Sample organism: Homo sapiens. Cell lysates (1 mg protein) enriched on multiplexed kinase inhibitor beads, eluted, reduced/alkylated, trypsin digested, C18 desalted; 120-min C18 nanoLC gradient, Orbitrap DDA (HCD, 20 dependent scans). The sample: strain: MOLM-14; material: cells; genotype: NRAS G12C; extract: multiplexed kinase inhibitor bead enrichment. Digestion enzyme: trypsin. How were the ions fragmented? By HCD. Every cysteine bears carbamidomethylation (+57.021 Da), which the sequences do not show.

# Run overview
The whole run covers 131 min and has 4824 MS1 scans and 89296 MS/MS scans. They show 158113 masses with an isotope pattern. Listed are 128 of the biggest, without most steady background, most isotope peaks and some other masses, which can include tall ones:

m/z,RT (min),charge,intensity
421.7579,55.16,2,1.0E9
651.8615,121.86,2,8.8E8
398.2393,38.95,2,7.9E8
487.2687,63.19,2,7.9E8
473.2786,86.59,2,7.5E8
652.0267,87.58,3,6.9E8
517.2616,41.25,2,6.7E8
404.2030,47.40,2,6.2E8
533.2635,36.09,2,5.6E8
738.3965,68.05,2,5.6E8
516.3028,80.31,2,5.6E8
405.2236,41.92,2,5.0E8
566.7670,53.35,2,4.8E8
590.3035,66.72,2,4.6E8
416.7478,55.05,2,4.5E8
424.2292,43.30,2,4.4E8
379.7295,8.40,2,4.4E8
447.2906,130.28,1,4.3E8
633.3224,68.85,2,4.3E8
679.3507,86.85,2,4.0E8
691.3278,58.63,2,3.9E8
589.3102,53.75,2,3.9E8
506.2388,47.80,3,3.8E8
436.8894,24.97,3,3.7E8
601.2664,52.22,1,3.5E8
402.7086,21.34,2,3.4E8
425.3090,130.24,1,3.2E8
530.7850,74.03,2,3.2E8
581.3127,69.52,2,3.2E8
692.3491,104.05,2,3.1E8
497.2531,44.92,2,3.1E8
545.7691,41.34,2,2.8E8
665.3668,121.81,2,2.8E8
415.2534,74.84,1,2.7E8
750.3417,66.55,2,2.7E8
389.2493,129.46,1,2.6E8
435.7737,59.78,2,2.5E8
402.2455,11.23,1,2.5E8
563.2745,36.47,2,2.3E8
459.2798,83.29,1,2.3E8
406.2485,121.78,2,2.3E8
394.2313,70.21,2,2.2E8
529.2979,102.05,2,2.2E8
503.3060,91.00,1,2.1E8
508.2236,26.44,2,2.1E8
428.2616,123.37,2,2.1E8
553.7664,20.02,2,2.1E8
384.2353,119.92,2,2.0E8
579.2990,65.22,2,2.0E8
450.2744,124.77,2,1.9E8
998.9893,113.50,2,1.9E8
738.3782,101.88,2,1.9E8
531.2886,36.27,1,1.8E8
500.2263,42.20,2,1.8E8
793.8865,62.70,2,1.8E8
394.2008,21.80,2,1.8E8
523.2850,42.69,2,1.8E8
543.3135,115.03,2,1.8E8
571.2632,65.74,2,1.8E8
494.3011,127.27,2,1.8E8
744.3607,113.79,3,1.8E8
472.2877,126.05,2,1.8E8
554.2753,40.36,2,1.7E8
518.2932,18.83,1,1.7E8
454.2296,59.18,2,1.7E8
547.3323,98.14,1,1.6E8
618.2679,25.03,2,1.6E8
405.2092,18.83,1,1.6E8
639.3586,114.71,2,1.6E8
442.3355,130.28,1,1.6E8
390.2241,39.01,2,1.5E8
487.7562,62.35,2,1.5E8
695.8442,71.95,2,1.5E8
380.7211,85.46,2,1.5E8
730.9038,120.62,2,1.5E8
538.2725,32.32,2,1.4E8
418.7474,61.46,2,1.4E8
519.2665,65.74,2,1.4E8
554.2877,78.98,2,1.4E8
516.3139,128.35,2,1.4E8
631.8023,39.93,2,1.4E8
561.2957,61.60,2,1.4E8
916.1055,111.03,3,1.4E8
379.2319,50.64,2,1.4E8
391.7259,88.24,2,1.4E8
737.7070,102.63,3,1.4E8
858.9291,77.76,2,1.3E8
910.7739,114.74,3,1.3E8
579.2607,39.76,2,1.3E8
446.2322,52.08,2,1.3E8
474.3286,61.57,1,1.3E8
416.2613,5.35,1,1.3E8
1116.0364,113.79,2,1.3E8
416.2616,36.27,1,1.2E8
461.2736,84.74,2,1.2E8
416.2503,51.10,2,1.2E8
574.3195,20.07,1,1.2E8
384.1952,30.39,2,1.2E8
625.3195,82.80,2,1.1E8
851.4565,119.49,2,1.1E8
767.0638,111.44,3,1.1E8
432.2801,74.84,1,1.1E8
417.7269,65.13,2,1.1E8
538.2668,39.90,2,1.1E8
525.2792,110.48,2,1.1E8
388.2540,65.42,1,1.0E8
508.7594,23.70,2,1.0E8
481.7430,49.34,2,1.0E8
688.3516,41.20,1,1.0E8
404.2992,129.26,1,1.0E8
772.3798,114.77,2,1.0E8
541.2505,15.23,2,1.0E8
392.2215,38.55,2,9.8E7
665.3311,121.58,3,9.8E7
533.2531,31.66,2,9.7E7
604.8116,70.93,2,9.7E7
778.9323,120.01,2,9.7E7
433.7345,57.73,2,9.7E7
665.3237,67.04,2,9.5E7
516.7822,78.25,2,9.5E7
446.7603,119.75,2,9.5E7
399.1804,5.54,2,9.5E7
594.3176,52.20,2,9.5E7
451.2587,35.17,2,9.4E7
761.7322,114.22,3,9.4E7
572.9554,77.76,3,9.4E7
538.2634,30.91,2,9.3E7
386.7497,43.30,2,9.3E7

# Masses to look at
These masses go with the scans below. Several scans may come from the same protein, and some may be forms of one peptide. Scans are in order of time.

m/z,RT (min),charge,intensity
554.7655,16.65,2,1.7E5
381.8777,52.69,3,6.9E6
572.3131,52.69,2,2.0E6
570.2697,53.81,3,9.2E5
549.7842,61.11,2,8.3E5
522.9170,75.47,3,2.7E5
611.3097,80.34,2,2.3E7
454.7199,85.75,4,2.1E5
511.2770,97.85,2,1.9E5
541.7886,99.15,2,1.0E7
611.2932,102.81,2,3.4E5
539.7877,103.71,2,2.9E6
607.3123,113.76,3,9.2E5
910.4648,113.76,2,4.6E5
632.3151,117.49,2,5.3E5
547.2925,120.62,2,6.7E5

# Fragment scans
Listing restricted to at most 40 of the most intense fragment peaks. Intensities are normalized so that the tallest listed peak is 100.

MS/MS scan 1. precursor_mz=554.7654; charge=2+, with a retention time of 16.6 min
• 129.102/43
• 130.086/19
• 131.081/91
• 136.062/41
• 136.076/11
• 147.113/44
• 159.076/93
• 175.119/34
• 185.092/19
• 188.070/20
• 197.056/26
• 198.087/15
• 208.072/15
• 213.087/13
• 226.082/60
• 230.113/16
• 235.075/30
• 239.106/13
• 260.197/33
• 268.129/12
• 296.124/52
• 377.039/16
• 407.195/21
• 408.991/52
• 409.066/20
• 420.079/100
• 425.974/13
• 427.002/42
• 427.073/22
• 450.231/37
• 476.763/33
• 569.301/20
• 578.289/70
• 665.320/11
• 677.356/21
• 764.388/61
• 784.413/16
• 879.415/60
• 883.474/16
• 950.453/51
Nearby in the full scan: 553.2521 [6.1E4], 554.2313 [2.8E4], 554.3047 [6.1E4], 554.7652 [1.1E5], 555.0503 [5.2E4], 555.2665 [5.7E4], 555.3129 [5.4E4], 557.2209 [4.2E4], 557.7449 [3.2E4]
Peptide matches: {"SAADSVQSSTR": "99%"}
Protein: Protein FAM83G (FAM83G, A6ND36)
Fragment ions: 175.119 (y1+), 450.231 (y4+), 578.289 (y5+), 677.356 (y6+), 764.388 (y7+), 879.415 (y8+), 950.453 (y9+), 159.076 (b2+), 230.113 (b3+), 131.081 (a2+)

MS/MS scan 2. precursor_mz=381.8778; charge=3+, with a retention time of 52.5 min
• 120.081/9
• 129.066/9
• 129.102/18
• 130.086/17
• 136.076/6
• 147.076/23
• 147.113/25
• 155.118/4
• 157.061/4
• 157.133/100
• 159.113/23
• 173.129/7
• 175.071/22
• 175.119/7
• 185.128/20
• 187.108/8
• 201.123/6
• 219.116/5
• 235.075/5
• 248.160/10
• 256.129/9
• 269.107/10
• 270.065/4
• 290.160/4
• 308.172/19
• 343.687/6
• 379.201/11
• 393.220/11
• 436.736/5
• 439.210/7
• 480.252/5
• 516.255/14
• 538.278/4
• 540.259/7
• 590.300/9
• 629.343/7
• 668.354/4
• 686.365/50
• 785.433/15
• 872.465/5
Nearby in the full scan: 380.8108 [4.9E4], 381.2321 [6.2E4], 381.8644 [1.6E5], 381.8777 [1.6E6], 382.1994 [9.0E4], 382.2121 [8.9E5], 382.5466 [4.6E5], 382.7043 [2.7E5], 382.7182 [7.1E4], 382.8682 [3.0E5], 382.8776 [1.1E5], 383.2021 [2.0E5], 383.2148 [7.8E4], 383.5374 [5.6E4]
Peptide matches: {"ALSSVGLHMTK": "99%"}
Protein: Spliceosome associated factor 3, U4/U6 recycling protein (SART3, Q15020)
Fragment ions: 147.113 (y1+), 248.160 (y2+), 379.201 (y3+), 516.255 (y4+), 629.343 (y5+), 686.365 (y6+), 343.687 (y6++), 785.433 (y7+), 393.220 (y7++), 872.465 (y8+), 436.736 (y8++), 480.252 (y9++), 185.128 (b2+), 129.102 (y1-H2O+), 130.086 (y1-NH3+), 668.354 (y6-H2O+), 157.133 (a2+), 147.076 (internal SS-CO), 157.061 (internal SS-H2O), 159.113 (internal SV-CO), 173.129 (internal LS-CO), 175.071 (internal SS), 187.108 (internal SV), 201.123 (internal LS), 269.107 (internal HM), 308.172 (internal GLH), 439.210 (internal GLHM)

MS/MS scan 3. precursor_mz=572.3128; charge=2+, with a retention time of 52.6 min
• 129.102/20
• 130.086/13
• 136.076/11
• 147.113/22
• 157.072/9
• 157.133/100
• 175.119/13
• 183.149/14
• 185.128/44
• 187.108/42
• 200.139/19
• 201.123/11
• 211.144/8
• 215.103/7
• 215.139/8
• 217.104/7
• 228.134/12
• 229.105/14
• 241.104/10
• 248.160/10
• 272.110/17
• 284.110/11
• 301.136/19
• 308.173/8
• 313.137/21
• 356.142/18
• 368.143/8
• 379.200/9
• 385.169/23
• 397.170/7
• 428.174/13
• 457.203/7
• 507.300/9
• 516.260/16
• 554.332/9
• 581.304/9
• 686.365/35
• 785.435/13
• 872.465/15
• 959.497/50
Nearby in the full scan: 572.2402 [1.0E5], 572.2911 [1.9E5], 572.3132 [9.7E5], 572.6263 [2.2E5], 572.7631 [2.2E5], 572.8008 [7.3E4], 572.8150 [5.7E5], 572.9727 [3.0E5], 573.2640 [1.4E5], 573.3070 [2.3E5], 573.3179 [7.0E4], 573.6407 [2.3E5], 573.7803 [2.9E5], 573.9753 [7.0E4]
Same neutral mass as scan 2, at another charge and at about the same time. The peaks in common include scan 2's b2+, y1+, y2+, y3+, y4+, y6+, y7+ and y8+.
Peptide matches: {"ALSSVGLHMTK": "99%"}
Protein: Spliceosome associated factor 3, U4/U6 recycling protein (SART3, Q15020)
Fragment ions: 147.113 (y1+), 248.160 (y2+), 379.200 (y3+), 516.260 (y4+), 686.365 (y6+), 785.435 (y7+), 872.465 (y8+), 959.497 (y9+), 185.128 (b2+), 129.102 (y1-H2O+), 130.086 (y1-NH3+), 157.133 (a2+), 187.108 (internal SV), 201.123 (internal LS), 308.173 (internal GLH)

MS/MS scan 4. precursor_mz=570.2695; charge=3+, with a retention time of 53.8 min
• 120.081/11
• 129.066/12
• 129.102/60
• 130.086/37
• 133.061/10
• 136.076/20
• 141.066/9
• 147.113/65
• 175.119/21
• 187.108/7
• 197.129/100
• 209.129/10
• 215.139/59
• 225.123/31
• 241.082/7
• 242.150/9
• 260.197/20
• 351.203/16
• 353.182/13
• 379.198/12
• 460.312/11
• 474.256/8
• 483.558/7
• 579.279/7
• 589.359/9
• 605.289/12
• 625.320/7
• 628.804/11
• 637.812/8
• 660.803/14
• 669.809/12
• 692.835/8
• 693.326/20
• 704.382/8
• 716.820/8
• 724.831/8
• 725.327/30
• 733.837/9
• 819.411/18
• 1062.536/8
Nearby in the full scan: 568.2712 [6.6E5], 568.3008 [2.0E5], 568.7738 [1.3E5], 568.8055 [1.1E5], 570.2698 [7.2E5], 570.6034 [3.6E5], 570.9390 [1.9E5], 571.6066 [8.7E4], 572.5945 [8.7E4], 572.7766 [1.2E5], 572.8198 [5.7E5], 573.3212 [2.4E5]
Peptide matches: {"ELQEM[+15.9949]DKDDESLIK": "99%"}
Protein: Rho GDP-dissociation inhibitor 2 (ARHGDIB, P52566)
Fragment ions: 147.113 (y1+), 260.197 (y2+), 460.312 (y4+), 589.359 (y5+), 704.382 (y6+), 819.411 (y7+), 474.256 (y8++), 1062.536 (y9+), 605.289 (y10++), 669.809 (y11++), 733.837 (y12++), 129.102 (y1-H2O+), 130.086 (y1-NH3+), 637.812 (y11-CH4SO++), 660.803 (y11-H2O++), 724.831 (y12-H2O++), 725.327 (y12-NH3++), 225.123 (b2-H2O+), 353.182 (b3-H2O+), 215.139 (a2+), 242.150 (internal LQ)

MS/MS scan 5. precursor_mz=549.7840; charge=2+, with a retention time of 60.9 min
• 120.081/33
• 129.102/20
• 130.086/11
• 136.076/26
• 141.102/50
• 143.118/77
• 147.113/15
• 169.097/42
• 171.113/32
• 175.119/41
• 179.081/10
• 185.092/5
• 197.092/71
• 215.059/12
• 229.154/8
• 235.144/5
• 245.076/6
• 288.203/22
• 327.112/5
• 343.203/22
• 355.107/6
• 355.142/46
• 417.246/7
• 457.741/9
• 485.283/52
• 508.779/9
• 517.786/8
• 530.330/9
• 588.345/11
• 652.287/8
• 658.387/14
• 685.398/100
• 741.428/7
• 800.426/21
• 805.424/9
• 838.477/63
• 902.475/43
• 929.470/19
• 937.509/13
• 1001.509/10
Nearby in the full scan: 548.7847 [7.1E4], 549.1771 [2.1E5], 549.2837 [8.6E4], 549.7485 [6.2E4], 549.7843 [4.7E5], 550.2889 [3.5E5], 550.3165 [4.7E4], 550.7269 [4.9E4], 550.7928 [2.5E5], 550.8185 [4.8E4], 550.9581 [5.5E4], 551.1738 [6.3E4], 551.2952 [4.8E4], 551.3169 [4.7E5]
Peptide matches: unidentified

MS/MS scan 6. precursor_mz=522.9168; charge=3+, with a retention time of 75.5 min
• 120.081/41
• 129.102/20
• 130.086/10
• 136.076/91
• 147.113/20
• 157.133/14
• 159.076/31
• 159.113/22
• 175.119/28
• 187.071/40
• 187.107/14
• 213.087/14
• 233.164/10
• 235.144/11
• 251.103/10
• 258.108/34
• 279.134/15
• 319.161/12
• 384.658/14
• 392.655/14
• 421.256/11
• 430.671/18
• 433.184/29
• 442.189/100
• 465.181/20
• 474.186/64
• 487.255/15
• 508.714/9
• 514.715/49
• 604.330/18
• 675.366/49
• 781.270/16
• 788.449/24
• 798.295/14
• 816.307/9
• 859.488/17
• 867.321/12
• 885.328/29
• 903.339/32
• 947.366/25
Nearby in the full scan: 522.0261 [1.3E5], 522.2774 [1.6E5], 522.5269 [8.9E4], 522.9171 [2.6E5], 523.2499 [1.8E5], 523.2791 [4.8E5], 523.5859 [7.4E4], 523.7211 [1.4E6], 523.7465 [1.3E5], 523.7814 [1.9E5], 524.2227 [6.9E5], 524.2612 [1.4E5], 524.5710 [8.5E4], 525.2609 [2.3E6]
Peptide matches: {"VYDYNCHVDLIR": "35%"}
Protein: Spliceosome associated factor 3, U4/U6 recycling protein (SART3, Q15020), if the peptide is right
Fragment ions: 175.119 (y1+), 235.144 (a2+), 136.076 (imm Y)

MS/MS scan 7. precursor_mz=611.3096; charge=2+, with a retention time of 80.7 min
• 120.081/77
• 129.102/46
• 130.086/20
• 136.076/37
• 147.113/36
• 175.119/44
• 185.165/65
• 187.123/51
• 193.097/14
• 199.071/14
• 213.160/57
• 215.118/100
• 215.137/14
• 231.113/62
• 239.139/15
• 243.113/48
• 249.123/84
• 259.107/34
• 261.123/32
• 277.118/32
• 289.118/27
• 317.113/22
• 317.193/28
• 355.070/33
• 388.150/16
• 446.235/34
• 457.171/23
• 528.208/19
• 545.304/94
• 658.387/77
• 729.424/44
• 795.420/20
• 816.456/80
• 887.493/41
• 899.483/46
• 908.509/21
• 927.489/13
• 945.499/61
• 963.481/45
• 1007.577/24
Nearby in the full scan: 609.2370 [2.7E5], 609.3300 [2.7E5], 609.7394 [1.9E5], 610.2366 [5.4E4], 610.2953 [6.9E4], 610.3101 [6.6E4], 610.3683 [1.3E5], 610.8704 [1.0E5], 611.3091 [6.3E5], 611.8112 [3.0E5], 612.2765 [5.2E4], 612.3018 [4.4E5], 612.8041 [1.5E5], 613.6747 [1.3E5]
Peptide matches: {"EFESAIVEAAR": "99%"}
Protein: Spliceosome associated factor 3, U4/U6 recycling protein (SART3, Q15020)
Fragment ions: 175.119 (y1+), 317.193 (y3+), 446.235 (y4+), 545.304 (y5+), 658.387 (y6+), 729.424 (y7+), 816.456 (y8+), 945.499 (y9+), 277.118 (b2+), 927.489 (y9-H2O+), 259.107 (b2-H2O+), 388.150 (b3-H2O+), 249.123 (a2+), 185.165 (internal IV-CO), 213.160 (internal IV), 120.081 (imm F)

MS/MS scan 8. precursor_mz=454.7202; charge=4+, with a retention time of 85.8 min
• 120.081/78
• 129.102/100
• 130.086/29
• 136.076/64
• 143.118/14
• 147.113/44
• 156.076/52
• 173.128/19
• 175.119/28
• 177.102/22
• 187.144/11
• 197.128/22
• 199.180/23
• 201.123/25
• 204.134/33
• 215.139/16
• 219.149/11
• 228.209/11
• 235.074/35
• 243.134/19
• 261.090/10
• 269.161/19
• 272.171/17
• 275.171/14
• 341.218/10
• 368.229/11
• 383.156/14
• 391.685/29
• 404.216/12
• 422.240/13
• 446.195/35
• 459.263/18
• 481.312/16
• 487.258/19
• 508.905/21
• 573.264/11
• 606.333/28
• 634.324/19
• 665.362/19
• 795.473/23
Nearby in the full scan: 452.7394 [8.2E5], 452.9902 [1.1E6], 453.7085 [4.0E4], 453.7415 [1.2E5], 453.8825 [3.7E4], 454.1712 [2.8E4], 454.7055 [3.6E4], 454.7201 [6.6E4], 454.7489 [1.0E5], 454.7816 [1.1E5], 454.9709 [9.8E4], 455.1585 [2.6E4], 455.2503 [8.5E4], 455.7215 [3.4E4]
Peptide matches: {"SICCIIHPESLCAQK": "25%", "YKPYEEALLQAEAPR with a calcium ion in place of two protons (+37.947 Da) (unlocalised)": "15%"}
Different peptides fit this precursor.
Fragment ions under the best match: 147.113 (y1+), 275.171 (y2+), 201.123 (b2+), 129.102 (y1-H2O+), 130.086 (y1-NH3+), 173.128 (a2+)

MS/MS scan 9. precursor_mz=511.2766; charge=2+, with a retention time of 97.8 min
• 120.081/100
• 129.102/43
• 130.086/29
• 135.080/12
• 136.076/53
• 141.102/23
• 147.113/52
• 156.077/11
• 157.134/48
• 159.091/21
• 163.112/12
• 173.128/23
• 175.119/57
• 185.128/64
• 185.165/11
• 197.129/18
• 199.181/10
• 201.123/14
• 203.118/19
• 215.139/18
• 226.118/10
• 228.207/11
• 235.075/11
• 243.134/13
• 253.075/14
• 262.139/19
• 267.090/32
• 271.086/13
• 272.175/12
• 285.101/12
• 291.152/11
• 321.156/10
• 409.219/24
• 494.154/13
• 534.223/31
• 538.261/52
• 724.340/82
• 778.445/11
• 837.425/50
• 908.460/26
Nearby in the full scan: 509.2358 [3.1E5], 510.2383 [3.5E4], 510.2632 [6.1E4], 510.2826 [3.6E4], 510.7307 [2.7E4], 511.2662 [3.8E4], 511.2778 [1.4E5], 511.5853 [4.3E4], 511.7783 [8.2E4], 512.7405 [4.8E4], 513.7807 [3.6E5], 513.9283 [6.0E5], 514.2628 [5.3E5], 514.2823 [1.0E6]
Peptide matches: {"LALWEAYR": "99%"}
Protein: Spliceosome associated factor 3, U4/U6 recycling protein (SART3, Q15020)
Fragment ions: 175.119 (y1+), 409.219 (y3+), 538.261 (y4+), 724.340 (y5+), 837.425 (y6+), 908.460 (y7+), 185.128 (b2+), 321.156 (y2-NH3+), 157.134 (a2+), 136.076 (imm Y), 159.091 (imm W)

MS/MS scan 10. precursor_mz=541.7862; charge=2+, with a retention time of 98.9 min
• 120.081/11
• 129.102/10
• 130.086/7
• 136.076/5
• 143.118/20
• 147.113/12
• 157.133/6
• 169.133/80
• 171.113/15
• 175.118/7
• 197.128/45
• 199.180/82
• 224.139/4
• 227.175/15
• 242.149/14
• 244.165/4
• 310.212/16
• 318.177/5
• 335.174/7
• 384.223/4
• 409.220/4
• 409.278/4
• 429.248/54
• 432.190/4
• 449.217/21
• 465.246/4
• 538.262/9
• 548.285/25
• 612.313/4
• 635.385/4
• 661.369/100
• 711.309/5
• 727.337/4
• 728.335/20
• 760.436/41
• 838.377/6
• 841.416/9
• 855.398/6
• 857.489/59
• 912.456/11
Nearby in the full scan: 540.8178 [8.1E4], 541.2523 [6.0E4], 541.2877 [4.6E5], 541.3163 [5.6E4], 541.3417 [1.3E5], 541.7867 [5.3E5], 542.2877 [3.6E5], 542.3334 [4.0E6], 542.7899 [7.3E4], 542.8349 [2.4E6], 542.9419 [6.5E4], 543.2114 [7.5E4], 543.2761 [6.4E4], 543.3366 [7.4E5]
Relative to scan 9, the neutral mass is about 61.02 Da heavier. Shared peaks include scan 9's y1+, y3+ and y4+.
Peptide matches: {"GLALW[+3.9949]EAYR": "90%"}
Protein: Spliceosome associated factor 3, U4/U6 recycling protein (SART3, Q15020)
Fragment ions: 175.118 (y1+), 409.220 (y3+), 538.262 (y4+), 728.335 (y5+), 841.416 (y6+), 912.456 (y7+), 171.113 (b2+), 242.149 (b3+), 711.309 (y5-NH3+), 224.139 (b3-H2O+), 143.118 (a2+), 136.076 (imm Y)

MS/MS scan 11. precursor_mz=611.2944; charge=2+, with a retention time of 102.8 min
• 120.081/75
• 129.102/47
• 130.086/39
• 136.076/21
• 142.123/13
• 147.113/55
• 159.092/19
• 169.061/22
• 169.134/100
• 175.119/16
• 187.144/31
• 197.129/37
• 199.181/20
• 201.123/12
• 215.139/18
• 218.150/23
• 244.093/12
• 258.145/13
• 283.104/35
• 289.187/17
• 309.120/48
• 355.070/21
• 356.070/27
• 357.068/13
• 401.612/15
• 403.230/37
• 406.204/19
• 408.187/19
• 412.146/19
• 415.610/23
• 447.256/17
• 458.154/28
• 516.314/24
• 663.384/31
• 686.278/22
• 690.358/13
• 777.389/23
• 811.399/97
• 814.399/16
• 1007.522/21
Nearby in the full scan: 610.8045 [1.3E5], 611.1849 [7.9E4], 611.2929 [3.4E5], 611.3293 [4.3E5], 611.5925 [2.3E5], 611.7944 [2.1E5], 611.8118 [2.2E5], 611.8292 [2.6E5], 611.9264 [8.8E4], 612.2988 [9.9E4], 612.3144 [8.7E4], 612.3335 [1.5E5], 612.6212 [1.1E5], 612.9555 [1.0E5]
Peptide matches: {"[+42.0106]-EHVYDLFEK": "80%"}
Protein: Spliceosome associated factor 3, U4/U6 recycling protein (SART3, Q15020), if the peptide is right
Fragment ions: 147.113 (y1+), 814.399 (y6+), 309.120 (b2+), 408.187 (b3+), 686.278 (b5+), 129.102 (y1-H2O+), 130.086 (y1-NH3+), 258.145 (y2-H2O+), 120.081 (imm F), 136.076 (imm Y)

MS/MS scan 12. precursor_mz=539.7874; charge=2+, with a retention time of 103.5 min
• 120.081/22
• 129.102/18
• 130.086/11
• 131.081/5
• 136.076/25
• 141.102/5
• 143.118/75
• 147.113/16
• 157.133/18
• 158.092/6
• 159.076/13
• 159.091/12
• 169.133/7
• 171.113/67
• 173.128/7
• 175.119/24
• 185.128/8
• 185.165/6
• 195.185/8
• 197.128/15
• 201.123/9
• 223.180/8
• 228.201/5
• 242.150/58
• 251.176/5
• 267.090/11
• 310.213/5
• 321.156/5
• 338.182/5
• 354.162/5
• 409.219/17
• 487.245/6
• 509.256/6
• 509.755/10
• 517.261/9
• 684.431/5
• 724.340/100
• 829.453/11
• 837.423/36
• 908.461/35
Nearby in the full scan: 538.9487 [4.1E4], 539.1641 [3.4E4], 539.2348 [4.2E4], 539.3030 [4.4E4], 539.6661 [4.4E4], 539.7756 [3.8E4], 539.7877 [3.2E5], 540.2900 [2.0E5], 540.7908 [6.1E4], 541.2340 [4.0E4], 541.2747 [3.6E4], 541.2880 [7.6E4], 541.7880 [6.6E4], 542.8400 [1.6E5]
Compared with scan 10, this peptide measures about 4.00 Da lighter. Recurring here: that scan's b2+, b3+, y1+ and y3+. Shifted by that mass: scan 10's y5+ to 724.340, y6+ to 837.423, y7+ to 908.461.
Peptide matches: {"GLALWEAYR": "99%"}
Protein: Spliceosome associated factor 3, U4/U6 recycling protein (SART3, Q15020)
Fragment ions: 175.119 (y1+), 338.182 (y2+), 409.219 (y3+), 724.340 (y5+), 837.423 (y6+), 908.461 (y7+), 171.113 (b2+), 242.150 (b3+), 158.092 (y1-NH3+), 321.156 (y2-NH3+), 354.162 (y5-NH3++), 143.118 (a2+), 157.133 (internal LA-CO), 185.128 (internal LA), 136.076 (imm Y), 159.091 (imm W)

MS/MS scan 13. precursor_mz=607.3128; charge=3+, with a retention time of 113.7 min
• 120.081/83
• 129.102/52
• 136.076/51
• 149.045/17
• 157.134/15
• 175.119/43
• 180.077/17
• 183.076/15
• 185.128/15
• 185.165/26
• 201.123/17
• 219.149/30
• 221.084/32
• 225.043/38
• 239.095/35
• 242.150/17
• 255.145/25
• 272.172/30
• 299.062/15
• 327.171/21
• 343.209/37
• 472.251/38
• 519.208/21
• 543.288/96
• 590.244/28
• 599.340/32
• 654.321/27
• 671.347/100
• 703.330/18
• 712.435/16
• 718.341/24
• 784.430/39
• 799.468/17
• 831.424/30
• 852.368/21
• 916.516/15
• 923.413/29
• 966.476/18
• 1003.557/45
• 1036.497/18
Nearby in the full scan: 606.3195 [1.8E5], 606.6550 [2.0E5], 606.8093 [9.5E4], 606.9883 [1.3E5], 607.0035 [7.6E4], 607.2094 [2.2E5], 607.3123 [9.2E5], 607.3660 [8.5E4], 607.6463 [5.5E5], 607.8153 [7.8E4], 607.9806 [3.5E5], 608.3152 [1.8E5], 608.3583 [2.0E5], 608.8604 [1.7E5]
Peptide matches: {"[+42.0106]-YKPYEEALLQAEAPR": "80%"}
Protein: Spliceosome associated factor 3, U4/U6 recycling protein (SART3, Q15020), if the peptide is right
Fragment ions: 175.119 (y1+), 272.172 (y2+), 343.209 (y3+), 472.251 (y4+), 543.288 (y5+), 671.347 (y6+), 784.430 (y7+), 923.413 (b7+), 1036.497 (b8+), 255.145 (y2-NH3+), 654.321 (y6-NH3+), 327.171 (y6-H2O++), 157.134 (internal AL-CO), 185.128 (internal AL), 242.150 (internal LQ), 519.208 (internal PYEE), 590.244 (internal PYEEA), 703.330 (internal PYEEAL), 136.076 (imm Y)

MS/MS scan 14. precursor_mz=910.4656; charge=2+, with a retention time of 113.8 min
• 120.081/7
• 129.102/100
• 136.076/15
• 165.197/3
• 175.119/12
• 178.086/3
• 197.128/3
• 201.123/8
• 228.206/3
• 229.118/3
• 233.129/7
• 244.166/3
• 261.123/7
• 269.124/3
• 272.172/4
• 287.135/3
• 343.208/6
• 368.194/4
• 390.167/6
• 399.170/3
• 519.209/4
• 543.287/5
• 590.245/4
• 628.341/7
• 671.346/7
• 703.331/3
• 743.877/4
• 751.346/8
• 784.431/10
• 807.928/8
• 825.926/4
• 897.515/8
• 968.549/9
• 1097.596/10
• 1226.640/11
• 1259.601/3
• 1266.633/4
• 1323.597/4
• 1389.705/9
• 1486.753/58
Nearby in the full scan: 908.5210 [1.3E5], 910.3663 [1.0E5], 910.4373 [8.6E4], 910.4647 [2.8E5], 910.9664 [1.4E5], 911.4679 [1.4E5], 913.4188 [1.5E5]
Peptide matches: {"[+42.0106]-YKPYEEALLQAEAPR": "90%"}
Protein: Spliceosome associated factor 3, U4/U6 recycling protein (SART3, Q15020)
Fragment ions: 175.119 (y1+), 272.172 (y2+), 343.208 (y3+), 543.287 (y5+), 671.346 (y6+), 784.431 (y7+), 897.515 (y8+), 968.549 (y9+), 1097.596 (y10+), 1226.640 (y11+), 1389.705 (y12+), 1486.753 (y13+), 743.877 (y13++), 807.928 (y14++), 178.086 (a1+), 233.129 (internal PY-CO), 261.123 (internal PY), 390.167 (internal PYE), 519.209 (internal PYEE), 590.245 (internal PYEEA), 703.331 (internal PYEEAL), 136.076 (imm Y)

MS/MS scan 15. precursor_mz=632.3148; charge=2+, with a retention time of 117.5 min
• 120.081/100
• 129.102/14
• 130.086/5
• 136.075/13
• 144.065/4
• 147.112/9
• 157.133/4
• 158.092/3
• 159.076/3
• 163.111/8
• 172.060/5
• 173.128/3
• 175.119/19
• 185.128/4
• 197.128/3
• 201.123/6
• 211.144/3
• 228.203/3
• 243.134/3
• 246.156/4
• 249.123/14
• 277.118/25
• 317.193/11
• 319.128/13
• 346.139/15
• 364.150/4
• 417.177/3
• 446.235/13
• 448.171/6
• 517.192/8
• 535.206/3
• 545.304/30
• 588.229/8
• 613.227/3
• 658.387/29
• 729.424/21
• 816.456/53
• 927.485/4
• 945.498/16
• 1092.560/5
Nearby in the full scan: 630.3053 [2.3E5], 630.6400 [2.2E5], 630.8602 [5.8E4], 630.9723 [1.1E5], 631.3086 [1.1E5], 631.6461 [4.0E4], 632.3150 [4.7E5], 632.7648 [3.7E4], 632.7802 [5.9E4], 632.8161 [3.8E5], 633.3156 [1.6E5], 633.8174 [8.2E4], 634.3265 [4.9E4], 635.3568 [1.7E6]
Relative to scan 7, this peptide measures about 42.01 Da heavier. The peaks in common include that scan's y1+, y3+, y4+, y5+, y6+, y7+, y8+ and y9+. Shifted by that mass: that scan's b2+ to 319.128.
Peptide matches: {"[+42.0106]-EFESAIVEAAR": "90%"}
Protein: Spliceosome associated factor 3, U4/U6 recycling protein (SART3, Q15020)
Fragment ions: 175.119 (y1+), 246.156 (y2+), 317.193 (y3+), 446.235 (y4+), 545.304 (y5+), 658.387 (y6+), 729.424 (y7+), 816.456 (y8+), 945.498 (y9+), 1092.560 (y10+), 172.060 (b1+), 319.128 (b2+), 448.171 (b3+), 535.206 (b4+), 158.092 (y1-NH3+), 927.485 (y9-H2O+), 517.192 (b4-H2O+), 588.229 (b5-H2O+), 144.065 (a1+), 157.133 (internal AI-CO), 159.076 (internal SA), 185.128 (internal AI), 249.123 (internal FE-CO), 277.118 (internal FE), 346.139 (internal FES-H2O), 364.150 (internal FES), 120.081 (imm F)

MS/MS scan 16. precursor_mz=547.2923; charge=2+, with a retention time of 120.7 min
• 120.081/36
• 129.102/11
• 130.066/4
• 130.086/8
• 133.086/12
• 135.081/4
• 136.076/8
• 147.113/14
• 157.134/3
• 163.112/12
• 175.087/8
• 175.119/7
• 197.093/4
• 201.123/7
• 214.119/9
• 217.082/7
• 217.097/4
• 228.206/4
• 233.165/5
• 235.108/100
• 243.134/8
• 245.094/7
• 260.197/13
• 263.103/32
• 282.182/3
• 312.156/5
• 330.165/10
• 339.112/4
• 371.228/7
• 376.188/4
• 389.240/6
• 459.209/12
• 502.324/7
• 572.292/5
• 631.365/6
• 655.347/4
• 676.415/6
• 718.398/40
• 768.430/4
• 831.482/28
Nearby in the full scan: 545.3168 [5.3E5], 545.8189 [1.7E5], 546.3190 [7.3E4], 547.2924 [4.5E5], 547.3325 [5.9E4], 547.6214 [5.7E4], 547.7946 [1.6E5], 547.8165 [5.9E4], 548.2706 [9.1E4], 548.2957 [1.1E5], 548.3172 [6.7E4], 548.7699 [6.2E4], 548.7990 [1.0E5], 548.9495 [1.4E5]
Peptide matches: {"DFLSELELK": "99%"}
Protein: Protein FAM83G (FAM83G, A6ND36)
Fragment ions: 147.113 (y1+), 260.197 (y2+), 389.240 (y3+), 502.324 (y4+), 631.365 (y5+), 718.398 (y6+), 831.482 (y7+), 263.103 (b2+), 376.188 (b3+), 129.102 (y1-H2O+), 130.086 (y1-NH3+), 371.228 (y3-H2O+), 245.094 (b2-H2O+), 235.108 (a2+), 201.123 (internal LS), 217.082 (internal SE), 243.134 (internal EL), 312.156 (internal LSE-H2O), 330.165 (internal LSE), 459.209 (internal SELE), 120.081 (imm F)

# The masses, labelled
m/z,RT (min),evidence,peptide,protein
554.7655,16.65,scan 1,SAADSVQSSTR,FAM83G
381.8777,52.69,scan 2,ALSSVGLHMTK,SART3
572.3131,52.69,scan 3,ALSSVGLHMTK,SART3
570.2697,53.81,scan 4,ELQEM[+15.9949]DKDDESLIK,ARHGDIB
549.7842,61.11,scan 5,unknown,-
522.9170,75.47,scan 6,VYDYNCHVDLIR (only a guess),"SART3, if the peptide is right"
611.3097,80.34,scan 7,EFESAIVEAAR,SART3
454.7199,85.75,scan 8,SICCIIHPESLCAQK (only a guess),-
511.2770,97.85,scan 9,LALWEAYR,SART3
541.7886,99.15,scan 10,GLALW[+3.9949]EAYR,SART3
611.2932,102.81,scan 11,[+42.0106]-EHVYDLFEK (uncertain),"SART3, if the peptide is right"
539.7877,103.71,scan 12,GLALWEAYR,SART3
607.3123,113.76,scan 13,[+42.0106]-YKPYEEALLQAEAPR (uncertain),"SART3, if the peptide is right"
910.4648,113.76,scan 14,[+42.0106]-YKPYEEALLQAEAPR,SART3
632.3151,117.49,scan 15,[+42.0106]-EFESAIVEAAR,SART3
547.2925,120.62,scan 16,DFLSELELK,FAM83G

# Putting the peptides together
- Scans 1 and 16: 2 peptides of Protein FAM83G (FAM83G, A6ND36). These scans cover residues 57-65 and 722-732 of its 823 residues.
- Scans 2, 3, 7, 9, 10, 12, 14 and 15: 5 peptides of Spliceosome associated factor 3, U4/U6 recycling protein (SART3, Q15020). These scans cover residues 213-243 and 295-309 of its 963 residues. Scans 6, 11 and 13 may belong here too.